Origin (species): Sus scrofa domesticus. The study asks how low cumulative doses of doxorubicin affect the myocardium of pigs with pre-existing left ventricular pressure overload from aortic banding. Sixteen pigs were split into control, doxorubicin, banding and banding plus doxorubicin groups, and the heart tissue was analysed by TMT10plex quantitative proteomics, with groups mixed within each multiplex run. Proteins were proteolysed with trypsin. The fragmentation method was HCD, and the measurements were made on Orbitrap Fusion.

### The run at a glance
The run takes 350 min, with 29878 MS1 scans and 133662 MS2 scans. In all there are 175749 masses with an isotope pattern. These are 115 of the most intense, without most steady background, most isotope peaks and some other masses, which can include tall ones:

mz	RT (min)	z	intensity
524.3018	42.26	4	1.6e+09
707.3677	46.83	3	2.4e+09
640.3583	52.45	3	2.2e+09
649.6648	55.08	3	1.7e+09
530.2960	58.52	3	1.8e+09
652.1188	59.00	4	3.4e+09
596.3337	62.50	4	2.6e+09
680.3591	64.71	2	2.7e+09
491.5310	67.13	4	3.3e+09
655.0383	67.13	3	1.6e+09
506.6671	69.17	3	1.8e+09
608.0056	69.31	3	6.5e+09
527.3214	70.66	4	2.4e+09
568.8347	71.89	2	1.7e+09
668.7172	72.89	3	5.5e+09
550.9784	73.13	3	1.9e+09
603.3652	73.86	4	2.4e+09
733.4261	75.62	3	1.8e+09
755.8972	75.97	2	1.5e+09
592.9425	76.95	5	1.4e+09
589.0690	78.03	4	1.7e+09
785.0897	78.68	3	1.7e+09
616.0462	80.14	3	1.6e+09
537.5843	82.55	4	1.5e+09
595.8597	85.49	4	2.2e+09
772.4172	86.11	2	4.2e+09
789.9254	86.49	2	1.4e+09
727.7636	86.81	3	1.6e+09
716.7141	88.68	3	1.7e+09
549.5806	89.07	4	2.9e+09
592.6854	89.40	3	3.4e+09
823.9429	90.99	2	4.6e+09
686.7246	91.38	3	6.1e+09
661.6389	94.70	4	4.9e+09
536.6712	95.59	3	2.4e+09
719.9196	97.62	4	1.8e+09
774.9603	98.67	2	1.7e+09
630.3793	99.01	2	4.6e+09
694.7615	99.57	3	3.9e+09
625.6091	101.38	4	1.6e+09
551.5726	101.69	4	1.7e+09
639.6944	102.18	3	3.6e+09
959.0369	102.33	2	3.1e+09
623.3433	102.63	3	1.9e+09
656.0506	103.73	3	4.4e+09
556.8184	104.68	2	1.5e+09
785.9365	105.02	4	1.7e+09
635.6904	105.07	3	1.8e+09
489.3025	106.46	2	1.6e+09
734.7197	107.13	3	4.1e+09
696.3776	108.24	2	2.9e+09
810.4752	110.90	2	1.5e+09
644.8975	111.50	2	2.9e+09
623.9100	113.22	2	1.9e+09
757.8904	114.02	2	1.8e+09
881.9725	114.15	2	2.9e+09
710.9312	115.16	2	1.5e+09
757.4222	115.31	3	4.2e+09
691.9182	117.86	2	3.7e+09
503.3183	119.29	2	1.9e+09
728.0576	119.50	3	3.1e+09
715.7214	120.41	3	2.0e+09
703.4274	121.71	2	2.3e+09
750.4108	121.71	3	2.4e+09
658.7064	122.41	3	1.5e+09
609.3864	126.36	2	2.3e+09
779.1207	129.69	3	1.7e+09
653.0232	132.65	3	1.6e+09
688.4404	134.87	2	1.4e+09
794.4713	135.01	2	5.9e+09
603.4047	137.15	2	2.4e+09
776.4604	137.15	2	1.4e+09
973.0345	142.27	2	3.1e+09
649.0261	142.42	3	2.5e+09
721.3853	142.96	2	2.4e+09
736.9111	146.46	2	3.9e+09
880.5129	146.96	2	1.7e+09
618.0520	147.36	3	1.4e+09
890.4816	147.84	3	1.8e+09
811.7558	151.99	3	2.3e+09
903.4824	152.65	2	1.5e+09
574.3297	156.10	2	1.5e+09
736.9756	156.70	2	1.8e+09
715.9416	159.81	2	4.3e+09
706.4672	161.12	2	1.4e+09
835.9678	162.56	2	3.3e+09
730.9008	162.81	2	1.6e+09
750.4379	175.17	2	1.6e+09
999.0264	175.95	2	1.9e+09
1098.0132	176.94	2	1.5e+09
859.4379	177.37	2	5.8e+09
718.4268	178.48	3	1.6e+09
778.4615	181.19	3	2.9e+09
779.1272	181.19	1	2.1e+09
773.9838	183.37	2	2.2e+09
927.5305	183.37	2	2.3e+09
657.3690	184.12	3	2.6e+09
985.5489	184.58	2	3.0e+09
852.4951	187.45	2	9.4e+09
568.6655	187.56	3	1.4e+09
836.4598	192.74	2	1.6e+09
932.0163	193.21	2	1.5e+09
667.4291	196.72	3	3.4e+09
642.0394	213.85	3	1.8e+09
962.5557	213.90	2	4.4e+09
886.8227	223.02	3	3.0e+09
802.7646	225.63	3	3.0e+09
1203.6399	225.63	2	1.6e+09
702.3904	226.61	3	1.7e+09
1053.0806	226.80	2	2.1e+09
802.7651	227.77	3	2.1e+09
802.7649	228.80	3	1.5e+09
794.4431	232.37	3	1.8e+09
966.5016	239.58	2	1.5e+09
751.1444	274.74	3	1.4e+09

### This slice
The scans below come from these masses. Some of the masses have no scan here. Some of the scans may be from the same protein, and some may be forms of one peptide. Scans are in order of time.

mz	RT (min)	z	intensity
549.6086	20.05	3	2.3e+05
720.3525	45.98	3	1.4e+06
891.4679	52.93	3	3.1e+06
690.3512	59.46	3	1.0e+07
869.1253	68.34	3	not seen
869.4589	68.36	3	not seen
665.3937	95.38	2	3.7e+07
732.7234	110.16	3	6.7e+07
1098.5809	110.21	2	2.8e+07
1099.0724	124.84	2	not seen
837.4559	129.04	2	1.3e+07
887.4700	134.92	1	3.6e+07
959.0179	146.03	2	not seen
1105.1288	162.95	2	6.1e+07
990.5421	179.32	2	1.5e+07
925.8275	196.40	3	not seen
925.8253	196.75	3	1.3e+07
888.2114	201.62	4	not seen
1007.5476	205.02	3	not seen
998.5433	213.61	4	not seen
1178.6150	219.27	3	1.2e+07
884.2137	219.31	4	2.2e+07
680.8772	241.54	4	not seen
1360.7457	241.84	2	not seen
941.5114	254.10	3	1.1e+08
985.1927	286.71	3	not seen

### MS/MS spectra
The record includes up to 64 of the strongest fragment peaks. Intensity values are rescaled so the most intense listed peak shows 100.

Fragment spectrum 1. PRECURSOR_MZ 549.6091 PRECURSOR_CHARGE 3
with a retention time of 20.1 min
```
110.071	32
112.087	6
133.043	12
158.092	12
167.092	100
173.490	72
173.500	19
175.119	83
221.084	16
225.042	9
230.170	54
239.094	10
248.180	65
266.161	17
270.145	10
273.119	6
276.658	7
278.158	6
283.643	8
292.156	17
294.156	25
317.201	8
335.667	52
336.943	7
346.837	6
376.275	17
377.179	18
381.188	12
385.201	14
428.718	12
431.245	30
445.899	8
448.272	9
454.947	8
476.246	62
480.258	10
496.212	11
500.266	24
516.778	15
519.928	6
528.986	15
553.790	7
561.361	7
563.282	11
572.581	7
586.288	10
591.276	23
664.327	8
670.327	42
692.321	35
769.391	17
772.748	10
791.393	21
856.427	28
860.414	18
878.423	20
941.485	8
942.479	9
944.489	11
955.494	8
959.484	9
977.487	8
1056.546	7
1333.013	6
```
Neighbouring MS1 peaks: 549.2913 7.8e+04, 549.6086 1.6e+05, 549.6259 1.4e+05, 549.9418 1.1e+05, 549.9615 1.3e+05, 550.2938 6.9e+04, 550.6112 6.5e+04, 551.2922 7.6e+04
Proposed sequence: [+229.1629]-SNC[+57.0215]TVSVH[+57.0215]VSDR, 0.90
From: Titin (A0A480SN35)
Explained peaks: 175.119 y1 | 377.179 y3 | 476.246 y4 | 670.327 y5 | 335.667 y5^2 | 769.391 y6 | 385.201 y6^2 | 856.427 y7 | 428.718 y7^2 | 955.494 y8 | 1056.546 y9 | 317.201 b1 | 431.245 b2 | 591.276 b3 | 692.321 b4 | 791.393 b5 | 878.423 b6 | 977.487 b7 | 586.288 b8^2 | 158.092 y1-17 | 273.119 y2-17 | 860.414 b6-18 | 959.484 b7-18 | 563.282 a3 | 664.327 a4 | 266.161 int. VH[+57.0215]-28 | 294.156 int. VH[+57.0215] | 381.188 int. SVH[+57.0215] | 480.258 int. VSVH[+57.0215] | 496.212 int. H[+57.0215]VSD | 110.071 imm. H | 112.087 imm. R-17 | 133.043 imm. C(cam) | 230.170 intact tag

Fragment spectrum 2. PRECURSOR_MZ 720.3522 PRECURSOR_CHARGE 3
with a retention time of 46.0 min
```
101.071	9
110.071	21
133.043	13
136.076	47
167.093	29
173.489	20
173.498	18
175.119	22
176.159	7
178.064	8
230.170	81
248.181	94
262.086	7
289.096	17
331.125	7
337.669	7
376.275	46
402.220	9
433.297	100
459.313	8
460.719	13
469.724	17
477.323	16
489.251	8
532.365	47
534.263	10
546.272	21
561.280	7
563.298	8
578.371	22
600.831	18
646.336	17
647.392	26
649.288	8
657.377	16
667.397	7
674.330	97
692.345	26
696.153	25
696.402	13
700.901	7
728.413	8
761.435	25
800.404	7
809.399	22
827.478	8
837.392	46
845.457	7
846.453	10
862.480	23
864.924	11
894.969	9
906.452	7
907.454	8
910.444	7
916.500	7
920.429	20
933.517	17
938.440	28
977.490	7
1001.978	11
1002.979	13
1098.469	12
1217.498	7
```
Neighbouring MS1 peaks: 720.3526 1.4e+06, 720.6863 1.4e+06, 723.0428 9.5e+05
Proposed sequence: [+229.1629]-GDSGQYTC[+57.0215]QATNDVGK[+229.1629], 0.99
From: Titin (A0A480SN35)
Explained peaks: 376.275 y1 | 433.297 y2 | 532.365 y3 | 647.392 y4 | 761.435 y5 | 862.480 y6 | 933.517 y7 | 402.220 b2 | 489.251 b3 | 546.272 b4 | 674.330 b5 | 837.392 b6 | 938.440 b7 | 1098.469 b8 | 845.457 y6-17 | 916.500 y7-17 | 920.429 b7-18 | 646.336 a5 | 809.399 a6 | 910.444 a7 | 262.086 int. TC[+57.0215] | 289.096 int. C[+57.0215]Q | 331.125 int. TND | 101.071 imm. Q | 133.043 imm. C(cam) | 136.076 imm. Y | 230.170 intact tag

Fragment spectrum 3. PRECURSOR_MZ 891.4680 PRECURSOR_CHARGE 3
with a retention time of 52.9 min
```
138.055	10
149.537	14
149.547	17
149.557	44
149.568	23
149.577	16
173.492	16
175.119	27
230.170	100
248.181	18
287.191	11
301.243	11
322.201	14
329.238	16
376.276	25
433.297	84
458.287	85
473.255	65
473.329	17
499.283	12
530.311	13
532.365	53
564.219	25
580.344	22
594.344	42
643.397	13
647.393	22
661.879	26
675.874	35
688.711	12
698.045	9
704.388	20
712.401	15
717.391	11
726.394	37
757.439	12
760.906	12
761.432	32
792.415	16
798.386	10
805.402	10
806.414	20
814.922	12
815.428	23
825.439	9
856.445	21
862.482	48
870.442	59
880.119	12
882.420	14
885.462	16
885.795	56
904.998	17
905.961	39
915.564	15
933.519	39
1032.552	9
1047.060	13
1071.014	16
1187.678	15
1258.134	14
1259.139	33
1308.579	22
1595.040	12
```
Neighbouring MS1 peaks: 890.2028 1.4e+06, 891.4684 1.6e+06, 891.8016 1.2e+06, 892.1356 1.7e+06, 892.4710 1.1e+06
Against scan 2, the neutral mass is about 513.35 Da heavier. Recurring here: that scan's y1, y2, y3, y4, y5, y6 and y7. Moved by the same mass: that scan's b2 to 915.564 (b5 here), b5 to 1187.678 (b8 here).
Proposed sequence: [+229.1629]-VGK[+229.1629]GDSGQYTC[+57.0215]QATNDVGK[+229.1629], 0.99
From: Titin (A0A480SN35)
Explained peaks: 376.276 y1 | 433.297 y2 | 532.365 y3 | 647.393 y4 | 761.432 y5 | 862.482 y6 | 933.519 y7 | 329.238 b1 | 915.564 b5 | 458.287 b5^2 | 530.311 b7^2 | 1187.678 b8 | 594.344 b8^2 | 675.874 b9^2 | 726.394 b10^2 | 806.414 b11^2 | 870.442 b12^2 | 905.961 b13^2 | 1071.014 b16^2 | 798.386 y12-18^2 | 717.391 b10-18^2 | 301.243 a1 | 885.462 p-18^3 | 885.795 p-17^3 | 230.170 intact tag

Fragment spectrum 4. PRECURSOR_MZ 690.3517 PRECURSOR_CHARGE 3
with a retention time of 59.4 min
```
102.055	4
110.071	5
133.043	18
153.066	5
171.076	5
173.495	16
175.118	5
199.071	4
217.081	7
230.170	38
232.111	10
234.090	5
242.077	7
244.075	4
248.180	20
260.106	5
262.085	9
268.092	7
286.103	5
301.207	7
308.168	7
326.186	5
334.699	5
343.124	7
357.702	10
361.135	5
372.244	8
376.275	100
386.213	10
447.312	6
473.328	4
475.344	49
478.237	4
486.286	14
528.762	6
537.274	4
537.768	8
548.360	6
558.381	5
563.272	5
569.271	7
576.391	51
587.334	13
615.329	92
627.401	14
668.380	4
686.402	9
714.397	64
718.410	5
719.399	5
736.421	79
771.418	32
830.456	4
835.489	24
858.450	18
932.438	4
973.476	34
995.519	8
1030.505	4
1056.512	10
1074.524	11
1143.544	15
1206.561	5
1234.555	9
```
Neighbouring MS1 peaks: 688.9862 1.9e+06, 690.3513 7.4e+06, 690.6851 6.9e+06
Proposed sequence: [+229.1629]-AANEVGSDTC[+57.0215]VC[+57.0215]TVK[+229.1629], 0.99
From: Titin (A0A480SN35)
Explained peaks: 376.275 y1 | 475.344 y2 | 576.391 y3 | 736.421 y4 | 835.489 y5 | 995.519 y6 | 301.207 b1 | 372.244 b2 | 486.286 b3 | 615.329 b4 | 714.397 b5 | 771.418 b6 | 858.450 b7 | 973.476 b8 | 1074.524 b9 | 1234.555 b10 | 558.381 y3-18 | 718.410 y4-18 | 719.399 y4-17 | 1056.512 b9-18 | 587.334 a4 | 686.402 a5 | 830.456 a7 | 1206.561 a10 | 199.071 int. DT-18 | 217.081 int. DT | 232.111 int. C[+57.0215]V-28 | 234.090 int. TC[+57.0215]-28 | 244.075 int. TC[+57.0215]-18 | 260.106 int. C[+57.0215]V | 262.085 int. TC[+57.0215] | 361.135 int. GSDT | 102.055 imm. E | 133.043 imm. C(cam) | 230.170 intact tag

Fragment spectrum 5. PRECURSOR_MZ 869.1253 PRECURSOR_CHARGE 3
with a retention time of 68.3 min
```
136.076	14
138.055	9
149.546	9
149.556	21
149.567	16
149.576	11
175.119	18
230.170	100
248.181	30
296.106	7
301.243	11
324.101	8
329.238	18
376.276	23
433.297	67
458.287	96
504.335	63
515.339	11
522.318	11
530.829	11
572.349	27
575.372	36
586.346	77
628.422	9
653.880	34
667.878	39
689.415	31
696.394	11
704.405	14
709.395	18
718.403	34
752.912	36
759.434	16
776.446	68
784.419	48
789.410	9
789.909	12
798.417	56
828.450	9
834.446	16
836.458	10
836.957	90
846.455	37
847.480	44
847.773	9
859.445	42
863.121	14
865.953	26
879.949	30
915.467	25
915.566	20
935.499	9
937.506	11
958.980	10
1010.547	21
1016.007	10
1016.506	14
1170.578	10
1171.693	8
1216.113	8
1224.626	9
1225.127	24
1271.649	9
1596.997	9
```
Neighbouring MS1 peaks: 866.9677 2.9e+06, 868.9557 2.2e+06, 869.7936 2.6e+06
Proposed sequence: [+229.1629]-VGK[+229.1629]GDAGQYTC[+57.0215]YASNAAGK[+229.1629], 0.99
From: Titin (A0A480SN35)
Explained peaks: 376.276 y1 | 433.297 y2 | 504.335 y3 | 575.372 y4 | 689.415 y5 | 776.446 y6 | 847.480 y7 | 1010.547 y8 | 1170.578 y9 | 329.238 b1 | 915.566 b5 | 458.287 b5^2 | 522.318 b7^2 | 1171.693 b8 | 586.346 b8^2 | 667.878 b9^2 | 718.403 b10^2 | 798.417 b11^2 | 879.949 b12^2 | 915.467 b13^2 | 958.980 b14^2 | 1016.007 b15^2 | 709.395 b10-18^2 | 789.410 b11-18^2 | 789.909 b11-17^2 | 301.243 a1 | 863.121 p-18^3 | 296.106 int. C[+57.0215]Y-28 | 324.101 int. C[+57.0215]Y | 136.076 imm. Y | 230.170 intact tag | 1016.506 b15^2 13C

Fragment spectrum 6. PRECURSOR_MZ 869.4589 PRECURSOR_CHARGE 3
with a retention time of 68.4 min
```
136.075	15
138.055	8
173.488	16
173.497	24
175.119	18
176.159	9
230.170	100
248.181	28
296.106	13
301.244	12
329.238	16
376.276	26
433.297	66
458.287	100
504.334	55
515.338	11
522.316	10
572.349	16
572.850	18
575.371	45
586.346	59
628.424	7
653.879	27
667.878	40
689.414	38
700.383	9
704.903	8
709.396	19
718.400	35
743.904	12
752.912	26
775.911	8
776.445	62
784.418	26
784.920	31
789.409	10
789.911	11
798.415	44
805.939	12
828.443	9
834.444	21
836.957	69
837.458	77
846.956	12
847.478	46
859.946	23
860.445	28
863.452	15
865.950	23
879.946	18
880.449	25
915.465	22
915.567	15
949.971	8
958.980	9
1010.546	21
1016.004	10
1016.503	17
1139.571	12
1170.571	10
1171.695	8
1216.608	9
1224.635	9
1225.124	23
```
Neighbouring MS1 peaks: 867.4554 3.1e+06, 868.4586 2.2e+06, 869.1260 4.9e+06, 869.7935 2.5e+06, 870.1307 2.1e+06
Proposed sequence: [+229.1629]-VGK[+229.1629]GDAGQYTC[+57.0215]YASNAAGK[+229.1629] as its M+1 isotope, 0.99
From: Titin (A0A480SN35)
Explained peaks: 376.276 y1 | 433.297 y2 | 504.334 y3 | 575.371 y4 | 689.414 y5 | 776.445 y6 | 847.478 y7 | 1010.546 y8 | 1170.571 y9 | 329.238 b1 | 915.567 b5 | 458.287 b5^2 | 522.316 b7^2 | 586.346 b8^2 | 667.878 b9^2 | 718.400 b10^2 | 798.415 b11^2 | 879.946 b12^2 | 915.465 b13^2 | 958.980 b14^2 | 1016.004 b15^2 | 709.396 b10-18^2 | 789.409 b11-18^2 | 949.971 b14-18^2 | 301.244 a1 | 863.452 p-17^3 | 136.075 imm. Y | 230.170 intact tag | 789.911 b11-18^2 13C | 880.449 b12^2 13C | 1016.503 b15^2 13C

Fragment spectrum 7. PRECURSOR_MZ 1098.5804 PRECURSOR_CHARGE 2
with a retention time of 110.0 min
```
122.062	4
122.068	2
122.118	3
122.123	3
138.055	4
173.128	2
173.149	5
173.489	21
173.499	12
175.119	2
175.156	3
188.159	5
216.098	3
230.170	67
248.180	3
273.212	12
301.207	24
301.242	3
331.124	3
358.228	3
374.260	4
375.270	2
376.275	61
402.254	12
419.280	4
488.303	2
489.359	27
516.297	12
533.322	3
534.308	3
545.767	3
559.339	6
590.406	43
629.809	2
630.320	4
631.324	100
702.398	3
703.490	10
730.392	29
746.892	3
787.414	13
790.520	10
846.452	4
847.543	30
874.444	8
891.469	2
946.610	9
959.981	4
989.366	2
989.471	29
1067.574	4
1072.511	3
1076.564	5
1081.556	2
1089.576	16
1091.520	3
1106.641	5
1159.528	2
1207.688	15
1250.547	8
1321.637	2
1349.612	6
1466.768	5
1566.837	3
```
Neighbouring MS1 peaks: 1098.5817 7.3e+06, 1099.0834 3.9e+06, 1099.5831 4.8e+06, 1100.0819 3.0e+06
Proposed sequence: [+229.1629]-ATNDVGSDTC[+57.0215]VGSITLK[+229.1629], 0.99
From: Titin (A0A480SN35)
Explained peaks: 376.275 y1 | 489.359 y2 | 590.406 y3 | 703.490 y4 | 790.520 y5 | 847.543 y6 | 946.610 y7 | 1106.641 y8 | 1207.688 y9 | 1466.768 y12 | 301.207 b1 | 402.254 b2 | 516.297 b3 | 631.324 b4 | 730.392 b5 | 787.414 b6 | 874.444 b7 | 989.471 b8 | 1250.547 b10 | 1349.612 b11 | 1072.511 b9-18 | 273.212 a1 | 374.260 a2 | 488.303 a3 | 702.398 a5 | 846.452 a7 | 1089.576 p-18^2 | 216.098 int. TN | 331.124 int. TND | 230.170 intact tag

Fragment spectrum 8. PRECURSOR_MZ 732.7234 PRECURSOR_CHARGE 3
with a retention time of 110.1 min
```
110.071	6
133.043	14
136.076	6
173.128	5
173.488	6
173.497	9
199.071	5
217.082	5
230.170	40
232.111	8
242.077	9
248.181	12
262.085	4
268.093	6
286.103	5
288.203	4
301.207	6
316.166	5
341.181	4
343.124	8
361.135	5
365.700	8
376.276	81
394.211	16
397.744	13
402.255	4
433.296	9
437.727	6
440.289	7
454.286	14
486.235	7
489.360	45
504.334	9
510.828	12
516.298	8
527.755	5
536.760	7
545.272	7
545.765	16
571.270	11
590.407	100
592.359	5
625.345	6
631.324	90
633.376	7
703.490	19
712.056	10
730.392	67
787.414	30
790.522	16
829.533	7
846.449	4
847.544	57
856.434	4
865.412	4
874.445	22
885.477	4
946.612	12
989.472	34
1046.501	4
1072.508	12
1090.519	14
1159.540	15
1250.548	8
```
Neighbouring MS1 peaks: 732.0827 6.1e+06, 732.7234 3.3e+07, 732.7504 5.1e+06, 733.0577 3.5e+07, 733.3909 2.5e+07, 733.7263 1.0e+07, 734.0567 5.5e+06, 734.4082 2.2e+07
Same neutral mass as scan 7, at another charge and at about the same time. The peaks in common include scan 7's b10, y1, y2, y3, y4, y5, y6 and y7.
Proposed sequence: [+229.1629]-ATNDVGSDTC[+57.0215]VGSITLK[+229.1629], 0.99
From: Titin (A0A480SN35)
Explained peaks: 376.276 y1 | 489.360 y2 | 590.407 y3 | 703.490 y4 | 790.522 y5 | 847.544 y6 | 946.612 y7 | 301.207 b1 | 402.255 b2 | 516.298 b3 | 631.324 b4 | 730.392 b5 | 787.414 b6 | 874.445 b7 | 989.472 b8 | 1090.519 b9 | 1250.548 b10 | 829.533 y6-18 | 856.434 b7-18 | 1072.508 b9-18 | 846.449 a7 | 199.071 int. DT-18 | 217.082 int. DT | 262.085 int. TC[+57.0215] | 361.135 int. GSDT | 133.043 imm. C(cam) | 230.170 intact tag

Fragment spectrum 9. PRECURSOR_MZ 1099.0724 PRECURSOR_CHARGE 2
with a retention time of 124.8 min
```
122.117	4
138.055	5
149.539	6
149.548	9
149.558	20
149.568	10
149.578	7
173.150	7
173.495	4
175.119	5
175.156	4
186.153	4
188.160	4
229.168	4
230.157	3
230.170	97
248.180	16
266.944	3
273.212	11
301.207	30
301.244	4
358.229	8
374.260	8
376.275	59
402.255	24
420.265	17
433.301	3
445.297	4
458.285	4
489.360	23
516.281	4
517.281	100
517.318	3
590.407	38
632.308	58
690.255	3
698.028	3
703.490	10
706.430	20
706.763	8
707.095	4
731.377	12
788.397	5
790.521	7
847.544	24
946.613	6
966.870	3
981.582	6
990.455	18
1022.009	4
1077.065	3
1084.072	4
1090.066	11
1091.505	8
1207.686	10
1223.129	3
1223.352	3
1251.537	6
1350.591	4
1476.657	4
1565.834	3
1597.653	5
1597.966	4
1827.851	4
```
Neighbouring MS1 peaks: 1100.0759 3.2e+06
Against scan 8, this peptide measures about 0.98 Da heavier. Shared peaks include scan 8's b2, y1, y2, y3, y4, y5, y6 and y7. Shifted by that mass: scan 8's b3 to 517.281, b4 to 632.308, b5 to 731.377, b6 to 788.397, b8 to 990.455.
Proposed sequence: [+229.1629]-ATN[+0.9840]DVGSDTC[+57.0215]VGSITLK[+229.1629], 0.99
From: Titin (A0A480SN35)
Explained peaks: 376.275 y1 | 489.360 y2 | 590.407 y3 | 703.490 y4 | 790.521 y5 | 847.544 y6 | 946.613 y7 | 1207.686 y9 | 1565.834 y13 | 301.207 b1 | 402.255 b2 | 517.281 b3 | 632.308 b4 | 731.377 b5 | 788.397 b6 | 990.455 b8 | 1091.505 b9 | 1251.537 b10 | 1350.591 b11 | 1476.657 b13-18 | 273.212 a1 | 374.260 a2 | 1090.066 p-18^2 | 230.170 intact tag

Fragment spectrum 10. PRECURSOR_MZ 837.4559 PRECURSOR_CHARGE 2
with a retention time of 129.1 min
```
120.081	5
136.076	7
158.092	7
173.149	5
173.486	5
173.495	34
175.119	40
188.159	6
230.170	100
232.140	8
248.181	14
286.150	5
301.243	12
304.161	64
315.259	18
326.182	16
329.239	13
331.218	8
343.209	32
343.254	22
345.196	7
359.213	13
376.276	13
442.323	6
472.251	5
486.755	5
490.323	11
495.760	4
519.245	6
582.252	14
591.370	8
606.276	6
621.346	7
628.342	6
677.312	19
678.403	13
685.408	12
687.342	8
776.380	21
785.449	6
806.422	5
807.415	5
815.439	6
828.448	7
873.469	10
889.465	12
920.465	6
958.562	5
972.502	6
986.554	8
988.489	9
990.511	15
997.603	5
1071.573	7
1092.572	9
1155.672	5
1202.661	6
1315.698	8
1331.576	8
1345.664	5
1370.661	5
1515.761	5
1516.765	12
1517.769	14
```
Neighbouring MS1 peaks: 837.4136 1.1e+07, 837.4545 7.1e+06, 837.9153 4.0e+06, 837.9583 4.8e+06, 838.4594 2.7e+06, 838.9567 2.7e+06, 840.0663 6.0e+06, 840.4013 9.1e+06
Proposed sequence: [+229.1629]-EC[+57.0215]SAVLTVLEPAR, 0.99
From: Titin (A0A480SN35)
Explained peaks: 175.119 y1 | 343.209 y3 | 472.251 y4 | 785.449 y7 | 997.603 y9 | 1155.672 y11 | 1315.698 y12 | 359.213 b1 | 519.245 b2 | 606.276 b3 | 677.312 b4 | 776.380 b5 | 889.465 b6 | 990.511 b7 | 1202.661 b9 | 158.092 y1-17 | 326.182 y3-17 | 972.502 b7-18 | 1071.573 b8-18 | 331.218 a1 | 828.448 p-18^2 | 230.170 intact tag
Probable second peptide in the scan: [+229.1629]-IFTSIGEDYDER (2+, m/z 837.41): 304.161 y2 | 490.323 b2 | 582.252 y4 | 591.370 b3 | 678.403 b4 | 1092.572 b8 | 1331.576 y11 | 1370.661 b10

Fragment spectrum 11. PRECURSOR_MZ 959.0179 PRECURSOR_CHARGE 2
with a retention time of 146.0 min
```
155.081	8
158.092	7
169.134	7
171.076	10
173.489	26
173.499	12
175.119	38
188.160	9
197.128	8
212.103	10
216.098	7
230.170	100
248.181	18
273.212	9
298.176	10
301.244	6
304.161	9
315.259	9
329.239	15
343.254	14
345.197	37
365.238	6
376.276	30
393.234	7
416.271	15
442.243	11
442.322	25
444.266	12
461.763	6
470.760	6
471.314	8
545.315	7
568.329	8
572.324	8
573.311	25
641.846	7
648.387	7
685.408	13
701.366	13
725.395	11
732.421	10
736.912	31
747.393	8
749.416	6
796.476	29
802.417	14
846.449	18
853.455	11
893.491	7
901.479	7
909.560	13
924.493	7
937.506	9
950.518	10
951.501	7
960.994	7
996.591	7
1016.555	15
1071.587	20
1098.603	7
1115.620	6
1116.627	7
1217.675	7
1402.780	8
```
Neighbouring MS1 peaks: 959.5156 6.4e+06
Proposed sequence: [+229.1629]-DVEQTVGLPVTLTC[+57.0215]R, 0.99
From: Titin (A0A480SN35)
Explained peaks: 175.119 y1 | 846.449 y7 | 1016.555 y9 | 1115.620 y10 | 345.197 b1 | 444.266 b2 | 573.311 b3 | 701.366 b4 | 802.417 b5 | 901.479 b6 | 1071.587 b8 | 158.092 y1-17 | 1098.603 y10-17 | 416.271 a2 | 545.315 a3 | 298.176 int. PVT | 230.170 intact tag | 1116.627 y10 13C

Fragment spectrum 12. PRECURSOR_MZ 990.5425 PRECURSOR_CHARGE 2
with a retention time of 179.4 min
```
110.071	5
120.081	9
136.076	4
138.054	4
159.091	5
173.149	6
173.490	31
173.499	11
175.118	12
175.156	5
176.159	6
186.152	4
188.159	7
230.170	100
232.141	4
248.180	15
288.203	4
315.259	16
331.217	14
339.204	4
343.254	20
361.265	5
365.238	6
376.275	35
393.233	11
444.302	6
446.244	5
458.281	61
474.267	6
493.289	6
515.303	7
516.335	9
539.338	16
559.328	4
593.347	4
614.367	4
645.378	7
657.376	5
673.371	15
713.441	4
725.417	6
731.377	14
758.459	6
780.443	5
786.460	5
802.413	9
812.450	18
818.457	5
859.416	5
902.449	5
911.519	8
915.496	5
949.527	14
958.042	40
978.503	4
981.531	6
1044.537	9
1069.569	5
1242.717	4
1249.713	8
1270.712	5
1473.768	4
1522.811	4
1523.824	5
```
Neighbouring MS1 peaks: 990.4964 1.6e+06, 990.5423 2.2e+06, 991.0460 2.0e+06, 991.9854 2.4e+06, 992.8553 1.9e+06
Proposed sequence: [+229.1629]-IN[+0.9840]GSEPLQVSWYK[+229.1629], 0.99
From: Titin (A0A480SN35)
Explained peaks: 376.275 y1 | 539.338 y2 | 725.417 y3 | 812.450 y4 | 911.519 y5 | 1249.713 y8 | 1522.811 y11 | 343.254 b1 | 458.281 b2 | 515.303 b3 | 731.377 b5 | 1069.569 b8 | 315.259 a1 | 981.531 p-18^2 | 339.204 int. PLQ | 136.076 imm. Y | 159.091 imm. W | 230.170 intact tag | 1523.824 y11 13C

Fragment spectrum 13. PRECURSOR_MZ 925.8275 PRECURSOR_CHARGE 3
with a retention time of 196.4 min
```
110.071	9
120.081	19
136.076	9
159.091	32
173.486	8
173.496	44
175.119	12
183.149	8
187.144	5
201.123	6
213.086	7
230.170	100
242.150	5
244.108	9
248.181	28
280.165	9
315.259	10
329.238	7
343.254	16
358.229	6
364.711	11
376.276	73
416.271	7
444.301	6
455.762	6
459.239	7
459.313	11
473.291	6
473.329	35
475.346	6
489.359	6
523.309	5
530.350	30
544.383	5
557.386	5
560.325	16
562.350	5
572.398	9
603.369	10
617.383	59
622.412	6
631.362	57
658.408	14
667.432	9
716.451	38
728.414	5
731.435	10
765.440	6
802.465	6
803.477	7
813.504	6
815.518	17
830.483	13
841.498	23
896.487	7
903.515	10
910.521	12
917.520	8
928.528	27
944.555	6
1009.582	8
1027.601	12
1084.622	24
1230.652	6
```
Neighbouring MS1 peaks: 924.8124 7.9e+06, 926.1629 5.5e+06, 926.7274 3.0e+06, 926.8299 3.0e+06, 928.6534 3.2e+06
Proposed sequence: [+229.1629]-VSGSAPISVGWFQDGNEVVSGPK[+229.1629], 0.99
From: Titin (A0A480SN35)
Explained peaks: 376.276 y1 | 473.329 y2 | 530.350 y3 | 617.383 y4 | 716.451 y5 | 815.518 y6 | 944.555 y7 | 1230.652 y10 | 329.238 b1 | 416.271 b2 | 473.291 b3 | 560.325 b4 | 631.362 b5 | 728.414 b6 | 841.498 b7 | 928.528 b8 | 1027.601 b9 | 1084.622 b10 | 910.521 b8-18 | 1009.582 b9-18 | 603.369 a5 | 813.504 a7 | 201.123 int. IS | 244.108 int. GW | 120.081 imm. F | 159.091 imm. W | 230.170 intact tag

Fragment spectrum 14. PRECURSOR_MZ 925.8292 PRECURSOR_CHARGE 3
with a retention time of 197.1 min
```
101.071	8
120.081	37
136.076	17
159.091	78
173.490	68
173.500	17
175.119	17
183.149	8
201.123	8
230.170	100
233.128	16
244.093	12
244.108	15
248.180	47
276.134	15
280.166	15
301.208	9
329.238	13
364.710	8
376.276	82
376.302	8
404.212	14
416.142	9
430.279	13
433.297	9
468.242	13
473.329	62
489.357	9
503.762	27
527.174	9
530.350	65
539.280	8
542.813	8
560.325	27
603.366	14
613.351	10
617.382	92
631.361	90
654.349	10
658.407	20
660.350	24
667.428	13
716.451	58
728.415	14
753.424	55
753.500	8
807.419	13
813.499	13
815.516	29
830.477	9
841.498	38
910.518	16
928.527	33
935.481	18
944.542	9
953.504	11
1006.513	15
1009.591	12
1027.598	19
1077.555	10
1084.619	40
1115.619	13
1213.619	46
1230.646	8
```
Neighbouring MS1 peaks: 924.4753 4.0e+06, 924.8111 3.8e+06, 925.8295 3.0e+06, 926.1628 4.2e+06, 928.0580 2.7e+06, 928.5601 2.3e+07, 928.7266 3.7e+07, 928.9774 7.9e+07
Same precursor as scan 13. Shared peaks include scan 13's b10, y1, y2, y3, y4, y5, y6 and y10.
Proposed sequence: [+229.1629]-VSGSAPISVGWFQDGNEVVSGPK[+229.1629], 0.99
From: Titin (A0A480SN35)
Explained peaks: 376.276 y1 | 473.329 y2 | 530.350 y3 | 617.382 y4 | 716.451 y5 | 815.516 y6 | 1115.619 y9 | 1230.646 y10 | 329.238 b1 | 560.325 b4 | 631.361 b5 | 728.415 b6 | 841.498 b7 | 928.527 b8 | 1027.598 b9 | 1084.619 b10 | 1213.619 y10-17 | 613.351 b5-18 | 910.518 b8-18 | 1009.591 b9-18 | 603.366 a5 | 813.499 a7 | 201.123 int. IS | 244.093 int. QD | 244.108 int. GW | 276.134 int. FQ | 416.142 int. DGNE | 101.071 imm. Q | 120.081 imm. F | 159.091 imm. W | 230.170 intact tag
Probable second peptide in the scan: [+229.1629]-AAGSSGFQAAEIGWPYAEPPEALAR (3+, m/z 925.80): 175.119 y1 | 430.279 y4 | 660.350 b6 | 753.424 y7 | 807.419 b7 | 935.481 b8 | 953.504 y9 | 1006.513 b9 | 1077.555 b10

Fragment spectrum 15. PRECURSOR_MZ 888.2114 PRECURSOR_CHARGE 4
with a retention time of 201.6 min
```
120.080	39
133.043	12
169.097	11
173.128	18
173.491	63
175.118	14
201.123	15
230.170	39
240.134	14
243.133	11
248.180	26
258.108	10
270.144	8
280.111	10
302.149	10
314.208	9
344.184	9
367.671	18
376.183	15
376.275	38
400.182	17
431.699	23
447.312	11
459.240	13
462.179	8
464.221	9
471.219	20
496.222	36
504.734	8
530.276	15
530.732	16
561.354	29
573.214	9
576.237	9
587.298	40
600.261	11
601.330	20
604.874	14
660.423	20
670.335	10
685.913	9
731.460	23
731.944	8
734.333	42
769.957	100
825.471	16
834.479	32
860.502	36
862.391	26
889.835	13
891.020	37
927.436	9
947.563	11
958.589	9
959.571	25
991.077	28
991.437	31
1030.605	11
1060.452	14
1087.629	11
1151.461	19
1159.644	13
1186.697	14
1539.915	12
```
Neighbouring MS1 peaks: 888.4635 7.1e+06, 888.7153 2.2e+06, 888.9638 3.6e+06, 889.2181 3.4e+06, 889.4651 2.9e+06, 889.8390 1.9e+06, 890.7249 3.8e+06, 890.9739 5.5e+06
Proposed sequence: [+229.1629]-NDAGM[+15.9949]QEC[+57.0215]FATVSILEPAAIVEK[+229.1629]PESIR, 0.99
From: Titin (A0A480SN35)
Explained peaks: 175.118 y1 | 601.330 y5 | 958.589 y6 | 1087.629 y7 | 1186.697 y8 | 685.913 y10^2 | 769.957 y12^2 | 834.479 y13^2 | 891.020 y14^2 | 947.563 y15^2 | 991.077 y16^2 | 459.240 b2 | 530.276 b3 | 587.298 b4 | 734.333 b5 | 862.391 b6 | 991.437 b7 | 1151.461 b8 | 825.471 y13-18^2 | 670.335 b5-64 | 927.436 b7-64 | 169.097 int. PA | 173.128 int. TV-28 | 201.123 int. TV | 240.134 int. PAA | 243.133 int. LE | 258.108 int. QE | 314.208 int. SIL | 120.080 imm. F | 133.043 imm. C(cam) | 230.170 intact tag

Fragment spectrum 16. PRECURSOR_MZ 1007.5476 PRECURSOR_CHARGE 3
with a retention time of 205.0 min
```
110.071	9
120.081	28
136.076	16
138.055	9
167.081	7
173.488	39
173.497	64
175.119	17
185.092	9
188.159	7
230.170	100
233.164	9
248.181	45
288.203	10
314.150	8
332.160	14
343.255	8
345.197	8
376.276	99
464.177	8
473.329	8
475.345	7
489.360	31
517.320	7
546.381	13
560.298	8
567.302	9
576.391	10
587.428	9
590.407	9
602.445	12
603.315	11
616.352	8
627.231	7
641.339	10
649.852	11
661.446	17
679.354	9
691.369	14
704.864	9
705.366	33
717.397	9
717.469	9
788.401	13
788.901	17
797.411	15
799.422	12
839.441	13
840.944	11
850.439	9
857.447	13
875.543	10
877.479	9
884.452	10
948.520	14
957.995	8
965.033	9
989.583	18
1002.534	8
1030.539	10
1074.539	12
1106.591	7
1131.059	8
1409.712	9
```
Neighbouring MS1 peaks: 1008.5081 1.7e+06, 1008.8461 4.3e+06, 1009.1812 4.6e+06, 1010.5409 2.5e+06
Proposed sequence: [+229.1629]-DGVLLRDDENLQTSFVDNVATLK[+229.1629], 0.90
From: Titin (A0A480SN35)
Explained peaks: 376.276 y1 | 489.360 y2 | 590.407 y3 | 661.446 y4 | 989.583 y7 | 345.197 b1 | 799.422 b12^2 | 1131.059 b18^2 | 840.944 b13-18^2 | 884.452 b14-18^2 | 957.995 b15-18^2 | 120.081 imm. F | 230.170 intact tag

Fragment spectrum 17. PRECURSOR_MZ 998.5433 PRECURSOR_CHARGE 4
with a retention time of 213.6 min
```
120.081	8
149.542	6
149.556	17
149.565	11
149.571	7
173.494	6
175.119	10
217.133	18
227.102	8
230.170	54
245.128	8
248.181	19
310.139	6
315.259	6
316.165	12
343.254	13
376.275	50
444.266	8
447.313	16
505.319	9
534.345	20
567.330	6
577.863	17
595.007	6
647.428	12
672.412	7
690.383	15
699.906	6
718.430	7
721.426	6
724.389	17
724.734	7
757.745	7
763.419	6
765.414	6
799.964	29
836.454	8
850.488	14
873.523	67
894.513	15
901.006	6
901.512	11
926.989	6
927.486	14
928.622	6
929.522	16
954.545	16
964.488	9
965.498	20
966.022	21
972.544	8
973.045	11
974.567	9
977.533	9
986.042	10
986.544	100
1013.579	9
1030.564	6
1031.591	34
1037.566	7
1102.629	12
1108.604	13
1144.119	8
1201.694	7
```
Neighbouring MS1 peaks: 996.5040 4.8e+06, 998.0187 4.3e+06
Proposed sequence: [+229.1629]-IVEK[+229.1629]PEPM[+15.9949]TVTTGNPFALEC[+57.0215]VVAGTPELSAK[+229.1629] as its M+2 isotope, 0.85 / [+229.1629]-IVEK[+229.1629]PEP[+15.9949]MTVTTGNPFALEC[+57.0215]VVAGTPELSAK[+229.1629] as its M+2 isotope, 0.15
Localization is not certain.
From: Titin (A0A480SN35)
Explained peaks, taking the likeliest candidate: 376.275 y1 | 447.313 y2 | 534.345 y3 | 647.428 y4 | 873.523 y6 | 974.567 y7 | 1031.591 y8 | 1102.629 y9 | 1201.694 y10 | 343.254 b1 | 928.622 b4 | 577.863 b6^2 | 699.906 b8^2 | 799.964 b10^2 | 850.488 b11^2 | 901.006 b12^2 | 929.522 b13^2 | 986.544 b14^2 | 1108.604 b16^2 | 1144.119 b17^2 | 1013.579 y8-18 | 977.533 b14-18^2 | 315.259 a1 | 217.133 int. PF-28 | 227.102 int. PE | 245.128 int. PF | 316.165 int. PFA | 120.081 imm. F | 230.170 intact tag | 901.512 b12^2 13C

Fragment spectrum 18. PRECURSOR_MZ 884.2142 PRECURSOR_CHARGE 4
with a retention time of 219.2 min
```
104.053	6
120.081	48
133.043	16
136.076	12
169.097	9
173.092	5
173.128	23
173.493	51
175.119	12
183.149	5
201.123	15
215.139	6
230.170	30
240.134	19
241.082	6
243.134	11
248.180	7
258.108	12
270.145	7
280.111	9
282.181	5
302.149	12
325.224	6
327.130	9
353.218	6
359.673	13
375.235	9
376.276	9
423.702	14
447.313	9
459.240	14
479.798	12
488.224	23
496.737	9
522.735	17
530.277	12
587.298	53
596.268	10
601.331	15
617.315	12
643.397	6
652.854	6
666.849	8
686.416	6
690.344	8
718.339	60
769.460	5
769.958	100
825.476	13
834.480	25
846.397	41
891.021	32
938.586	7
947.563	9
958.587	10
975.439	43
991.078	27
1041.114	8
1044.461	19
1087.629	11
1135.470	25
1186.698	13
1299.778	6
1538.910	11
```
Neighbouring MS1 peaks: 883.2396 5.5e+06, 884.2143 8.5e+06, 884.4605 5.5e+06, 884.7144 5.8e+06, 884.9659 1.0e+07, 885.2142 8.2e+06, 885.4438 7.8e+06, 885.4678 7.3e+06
Compared with scan 15, this peptide measures about 15.99 Da lighter. Recurring here: that scan's y6, y7, y8, y12^2, y13^2, y14^2, y15^2 and y16^2. Shifted by that mass: that scan's b5 to 718.339, b6 to 846.397, b7 to 975.439, b8 to 1135.470.
Proposed sequence: [+229.1629]-NDAGMQEC[+57.0215]FATVSILEPAAIVEK[+229.1629]PESIR, 0.99
From: Titin (A0A480SN35)
Explained peaks: 175.119 y1 | 375.235 y3 | 601.331 y5 | 958.587 y6 | 479.798 y6^2 | 1087.629 y7 | 1186.698 y8 | 1299.778 y9 | 1538.910 y12 | 769.958 y12^2 | 834.480 y13^2 | 891.021 y14^2 | 947.563 y15^2 | 991.078 y16^2 | 459.240 b2 | 530.277 b3 | 587.298 b4 | 718.339 b5 | 846.397 b6 | 975.439 b7 | 1135.470 b8 | 825.476 y13-18^2 | 690.344 a5 | 169.097 int. PA | 173.092 int. AT | 173.128 int. TV-28 | 201.123 int. TV | 215.139 int. LE-28 | 240.134 int. PAA | 243.134 int. LE | 258.108 int. QE | 353.218 int. PAAI | 104.053 imm. M | 120.081 imm. F | 133.043 imm. C(cam) | 230.170 intact tag

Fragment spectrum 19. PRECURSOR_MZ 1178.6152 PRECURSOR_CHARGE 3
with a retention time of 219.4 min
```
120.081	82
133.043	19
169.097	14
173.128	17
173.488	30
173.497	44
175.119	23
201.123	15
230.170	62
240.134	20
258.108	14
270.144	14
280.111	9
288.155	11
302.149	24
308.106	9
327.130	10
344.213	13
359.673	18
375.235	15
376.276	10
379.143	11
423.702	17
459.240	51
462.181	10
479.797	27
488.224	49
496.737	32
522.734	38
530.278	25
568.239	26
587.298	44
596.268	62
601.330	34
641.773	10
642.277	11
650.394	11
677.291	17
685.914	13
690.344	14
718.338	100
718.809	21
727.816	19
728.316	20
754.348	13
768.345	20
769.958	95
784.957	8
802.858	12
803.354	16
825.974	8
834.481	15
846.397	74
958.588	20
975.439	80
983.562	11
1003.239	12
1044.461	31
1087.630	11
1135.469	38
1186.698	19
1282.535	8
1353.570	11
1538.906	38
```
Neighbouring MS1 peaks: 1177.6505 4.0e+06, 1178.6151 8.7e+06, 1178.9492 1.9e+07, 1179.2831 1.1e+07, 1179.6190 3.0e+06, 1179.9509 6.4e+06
The same neutral mass as scan 18, in a different charge state and at about the same time. Recurring here: that scan's y5, y6, y6^2, y7, y8, y12, y12^2 and y13^2.
Proposed sequence: [+229.1629]-NDAGMQEC[+57.0215]FATVSILEPAAIVEK[+229.1629]PESIR, 0.99
From: Titin (A0A480SN35)
Explained peaks: 175.119 y1 | 375.235 y3 | 601.330 y5 | 958.588 y6 | 479.797 y6^2 | 1087.630 y7 | 1186.698 y8 | 650.394 y9^2 | 685.914 y10^2 | 1538.906 y12 | 769.958 y12^2 | 834.481 y13^2 | 344.213 b1 | 459.240 b2 | 530.278 b3 | 587.298 b4 | 718.338 b5 | 846.397 b6 | 975.439 b7 | 1135.469 b8 | 1282.535 b9 | 1353.570 b10 | 690.344 a5 | 169.097 int. PA | 173.128 int. TV-28 | 201.123 int. TV | 240.134 int. PAA | 258.108 int. QE | 270.144 int. TVS-18 | 280.111 int. C[+57.0215]F-28 | 288.155 int. TVS | 308.106 int. C[+57.0215]F | 379.143 int. C[+57.0215]FA | 120.081 imm. F | 133.043 imm. C(cam) | 230.170 intact tag

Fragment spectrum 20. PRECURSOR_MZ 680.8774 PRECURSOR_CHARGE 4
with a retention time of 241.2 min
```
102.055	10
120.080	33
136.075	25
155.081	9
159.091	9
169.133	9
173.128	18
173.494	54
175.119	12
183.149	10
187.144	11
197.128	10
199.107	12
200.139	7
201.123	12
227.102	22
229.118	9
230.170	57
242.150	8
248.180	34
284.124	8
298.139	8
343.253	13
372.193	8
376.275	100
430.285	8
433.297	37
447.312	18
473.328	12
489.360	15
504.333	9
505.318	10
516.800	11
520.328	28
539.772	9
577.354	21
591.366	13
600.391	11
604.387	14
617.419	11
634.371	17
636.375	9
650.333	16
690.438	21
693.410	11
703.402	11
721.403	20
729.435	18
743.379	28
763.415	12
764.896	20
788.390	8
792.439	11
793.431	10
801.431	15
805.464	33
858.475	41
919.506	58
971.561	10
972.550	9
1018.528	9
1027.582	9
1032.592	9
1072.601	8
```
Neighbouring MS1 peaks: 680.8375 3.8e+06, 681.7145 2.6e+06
Proposed sequence: [+229.1629]-ISFIDNIATLQLGSPEASNSGK[+229.1629], 0.99
From: Titin (A0A480SN35)
Explained peaks: 376.275 y1 | 433.297 y2 | 520.328 y3 | 634.371 y4 | 721.403 y5 | 792.439 y6 | 1018.528 y8 | 343.253 b1 | 430.285 b2 | 577.354 b3 | 690.438 b4 | 805.464 b5 | 919.506 b6 | 1032.592 b7 | 298.139 int. PEA | 102.055 imm. E | 120.080 imm. F | 230.170 intact tag

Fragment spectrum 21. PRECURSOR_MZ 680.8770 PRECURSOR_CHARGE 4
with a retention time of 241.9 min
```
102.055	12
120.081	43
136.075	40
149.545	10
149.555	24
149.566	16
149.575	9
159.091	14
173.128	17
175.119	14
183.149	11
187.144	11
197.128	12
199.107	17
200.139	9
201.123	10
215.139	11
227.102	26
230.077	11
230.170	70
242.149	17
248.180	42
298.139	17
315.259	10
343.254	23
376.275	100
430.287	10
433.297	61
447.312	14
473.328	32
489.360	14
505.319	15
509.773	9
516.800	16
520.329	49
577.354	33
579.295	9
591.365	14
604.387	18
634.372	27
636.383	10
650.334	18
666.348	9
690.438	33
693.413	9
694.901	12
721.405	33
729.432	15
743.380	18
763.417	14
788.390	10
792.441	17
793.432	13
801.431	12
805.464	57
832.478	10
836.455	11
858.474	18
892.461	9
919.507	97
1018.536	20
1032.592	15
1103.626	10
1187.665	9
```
The same precursor as scan 20. Recurring here: that scan's b7, y1, y2, y3, y4, y5, y6 and y8.
Proposed sequence: [+229.1629]-ISFIDNIATLQLGSPEASNSGK[+229.1629], 0.99
From: Titin (A0A480SN35)
Explained peaks: 376.275 y1 | 433.297 y2 | 520.329 y3 | 634.372 y4 | 721.405 y5 | 792.441 y6 | 1018.536 y8 | 509.773 y8^2 | 343.254 b1 | 430.287 b2 | 577.354 b3 | 690.438 b4 | 805.464 b5 | 919.507 b6 | 1032.592 b7 | 1103.626 b8 | 315.259 a1 | 187.144 int. TL-28 | 197.128 int. TL-18 | 199.107 int. PE-28 | 215.139 int. TL | 227.102 int. PE | 230.077 int. DN | 242.149 int. LQ | 298.139 int. PEA | 102.055 imm. E | 120.081 imm. F | 230.170 intact tag

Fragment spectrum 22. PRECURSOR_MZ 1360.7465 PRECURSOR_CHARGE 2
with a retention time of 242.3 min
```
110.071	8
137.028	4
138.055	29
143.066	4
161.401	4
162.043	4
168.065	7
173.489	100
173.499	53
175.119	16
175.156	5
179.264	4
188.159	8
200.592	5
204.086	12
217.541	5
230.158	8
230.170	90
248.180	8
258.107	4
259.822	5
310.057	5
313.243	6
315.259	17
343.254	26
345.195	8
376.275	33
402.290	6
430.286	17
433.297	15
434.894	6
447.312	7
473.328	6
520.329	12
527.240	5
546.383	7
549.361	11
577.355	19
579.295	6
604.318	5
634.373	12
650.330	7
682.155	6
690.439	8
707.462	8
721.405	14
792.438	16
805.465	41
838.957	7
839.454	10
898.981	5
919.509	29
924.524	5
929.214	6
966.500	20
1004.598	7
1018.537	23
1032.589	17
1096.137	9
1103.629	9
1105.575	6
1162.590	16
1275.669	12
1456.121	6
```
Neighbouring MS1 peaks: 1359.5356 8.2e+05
The same neutral mass as scan 21, at another charge and at about the same time. The peaks in common include scan 21's b8, y1, y2, y3, y4, y5, y6 and y8.
Proposed sequence: [+229.1629]-ISFIDNIATLQLGSPEASNSGK[+229.1629], 0.99
From: Titin (A0A480SN35)
Explained peaks: 376.275 y1 | 433.297 y2 | 520.329 y3 | 634.373 y4 | 721.405 y5 | 792.438 y6 | 1018.537 y8 | 1105.575 y9 | 1162.590 y10 | 1275.669 y11 | 343.254 b1 | 430.286 b2 | 577.355 b3 | 690.439 b4 | 805.465 b5 | 919.509 b6 | 1032.589 b7 | 1103.629 b8 | 315.259 a1 | 402.290 a2 | 549.361 a3 | 1004.598 a7 | 230.170 intact tag

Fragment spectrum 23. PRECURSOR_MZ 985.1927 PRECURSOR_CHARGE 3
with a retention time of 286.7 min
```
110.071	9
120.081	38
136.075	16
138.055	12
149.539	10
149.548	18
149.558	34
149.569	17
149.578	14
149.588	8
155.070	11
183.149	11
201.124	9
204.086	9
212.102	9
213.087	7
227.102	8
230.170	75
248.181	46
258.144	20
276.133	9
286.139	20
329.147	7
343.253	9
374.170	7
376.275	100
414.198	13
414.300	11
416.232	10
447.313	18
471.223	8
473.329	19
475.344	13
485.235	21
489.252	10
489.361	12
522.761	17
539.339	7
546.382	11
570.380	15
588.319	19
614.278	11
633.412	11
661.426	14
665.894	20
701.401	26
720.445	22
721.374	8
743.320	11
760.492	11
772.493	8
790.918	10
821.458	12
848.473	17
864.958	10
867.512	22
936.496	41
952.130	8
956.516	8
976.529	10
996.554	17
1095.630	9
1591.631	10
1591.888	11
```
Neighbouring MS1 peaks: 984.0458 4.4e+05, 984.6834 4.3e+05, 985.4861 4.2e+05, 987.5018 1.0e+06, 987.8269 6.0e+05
Proposed sequence: [+229.1629]-GSDVIFQC[+57.0215]EISGTPPFEVVWVK[+229.1629] as its M+1 isotope, 0.90
From: Titin (A0A480SN35)
Explained peaks: 376.275 y1 | 475.344 y2 | 661.426 y3 | 760.492 y4 | 489.252 b3 | 588.319 b4 | 701.401 b5 | 848.473 b6 | 976.529 b7 | 258.144 int. ISG | 374.170 int. PFE | 471.223 int. PPFE | 120.081 imm. F | 230.170 intact tag

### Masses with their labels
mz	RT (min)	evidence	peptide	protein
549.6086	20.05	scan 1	[+229.1629]-SNC[+57.0215]TVSVH[+57.0215]VSDR	Titin (A0A480SN35)
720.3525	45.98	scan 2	[+229.1629]-GDSGQYTC[+57.0215]QATNDVGK[+229.1629]	Titin (A0A480SN35)
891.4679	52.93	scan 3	[+229.1629]-VGK[+229.1629]GDSGQYTC[+57.0215]QATNDVGK[+229.1629]	Titin (A0A480SN35)
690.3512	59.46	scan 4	[+229.1629]-AANEVGSDTC[+57.0215]VC[+57.0215]TVK[+229.1629]	Titin (A0A480SN35)
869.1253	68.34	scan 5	[+229.1629]-VGK[+229.1629]GDAGQYTC[+57.0215]YASNAAGK[+229.1629]	Titin (A0A480SN35)
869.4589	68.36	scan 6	[+229.1629]-VGK[+229.1629]GDAGQYTC[+57.0215]YASNAAGK[+229.1629] as its M+1 isotope	Titin (A0A480SN35)
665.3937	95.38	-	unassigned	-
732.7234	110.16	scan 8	[+229.1629]-ATNDVGSDTC[+57.0215]VGSITLK[+229.1629]	Titin (A0A480SN35)
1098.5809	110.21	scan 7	[+229.1629]-ATNDVGSDTC[+57.0215]VGSITLK[+229.1629]	Titin (A0A480SN35)
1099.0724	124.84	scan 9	[+229.1629]-ATN[+0.9840]DVGSDTC[+57.0215]VGSITLK[+229.1629]	Titin (A0A480SN35)
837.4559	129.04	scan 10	[+229.1629]-EC[+57.0215]SAVLTVLEPAR	Titin (A0A480SN35)
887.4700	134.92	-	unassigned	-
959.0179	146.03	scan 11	[+229.1629]-DVEQTVGLPVTLTC[+57.0215]R	Titin (A0A480SN35)
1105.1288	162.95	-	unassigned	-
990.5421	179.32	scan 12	[+229.1629]-IN[+0.9840]GSEPLQVSWYK[+229.1629]	Titin (A0A480SN35)
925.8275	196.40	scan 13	[+229.1629]-VSGSAPISVGWFQDGNEVVSGPK[+229.1629]	Titin (A0A480SN35)
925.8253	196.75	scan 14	[+229.1629]-VSGSAPISVGWFQDGNEVVSGPK[+229.1629]	Titin (A0A480SN35)
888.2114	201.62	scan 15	[+229.1629]-NDAGM[+15.9949]QEC[+57.0215]FATVSILEPAAIVEK[+229.1629]PESIR	Titin (A0A480SN35)
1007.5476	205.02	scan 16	[+229.1629]-DGVLLRDDENLQTSFVDNVATLK[+229.1629]	Titin (A0A480SN35)
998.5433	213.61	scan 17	[+229.1629]-IVEK[+229.1629]PEPM[+15.9949]TVTTGNPFALEC[+57.0215]VVAGTPELSAK[+229.1629] as its M+2 isotope (site uncertain)	Titin (A0A480SN35)
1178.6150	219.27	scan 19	[+229.1629]-NDAGMQEC[+57.0215]FATVSILEPAAIVEK[+229.1629]PESIR	Titin (A0A480SN35)
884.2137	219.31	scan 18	[+229.1629]-NDAGMQEC[+57.0215]FATVSILEPAAIVEK[+229.1629]PESIR	Titin (A0A480SN35)
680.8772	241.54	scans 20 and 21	[+229.1629]-ISFIDNIATLQLGSPEASNSGK[+229.1629]	Titin (A0A480SN35)
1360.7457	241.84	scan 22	[+229.1629]-ISFIDNIATLQLGSPEASNSGK[+229.1629]	Titin (A0A480SN35)
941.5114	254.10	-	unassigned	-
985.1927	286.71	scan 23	[+229.1629]-GSDVIFQC[+57.0215]EISGTPPFEVVWVK[+229.1629] as its M+1 isotope	Titin (A0A480SN35)

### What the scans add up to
- Scans 1, 2, 3, 4, 5, 6, 7, 8, 9, 10, 11, 12, 13, 14, 15, 16, 17, 18, 19, 20, 21, 22 and 23: 15 peptides of Titin (A0A480SN35). These scans cover residues 1650-1664, 1678-1700, 1800-1818, 1939-1960, 1999-2013, 2067-2088, 2101-2144, 2193-2204, 2231-2253, 2606-2618, 2741-2759, 2940-2956 and 3036-3063 of its 28113 residues.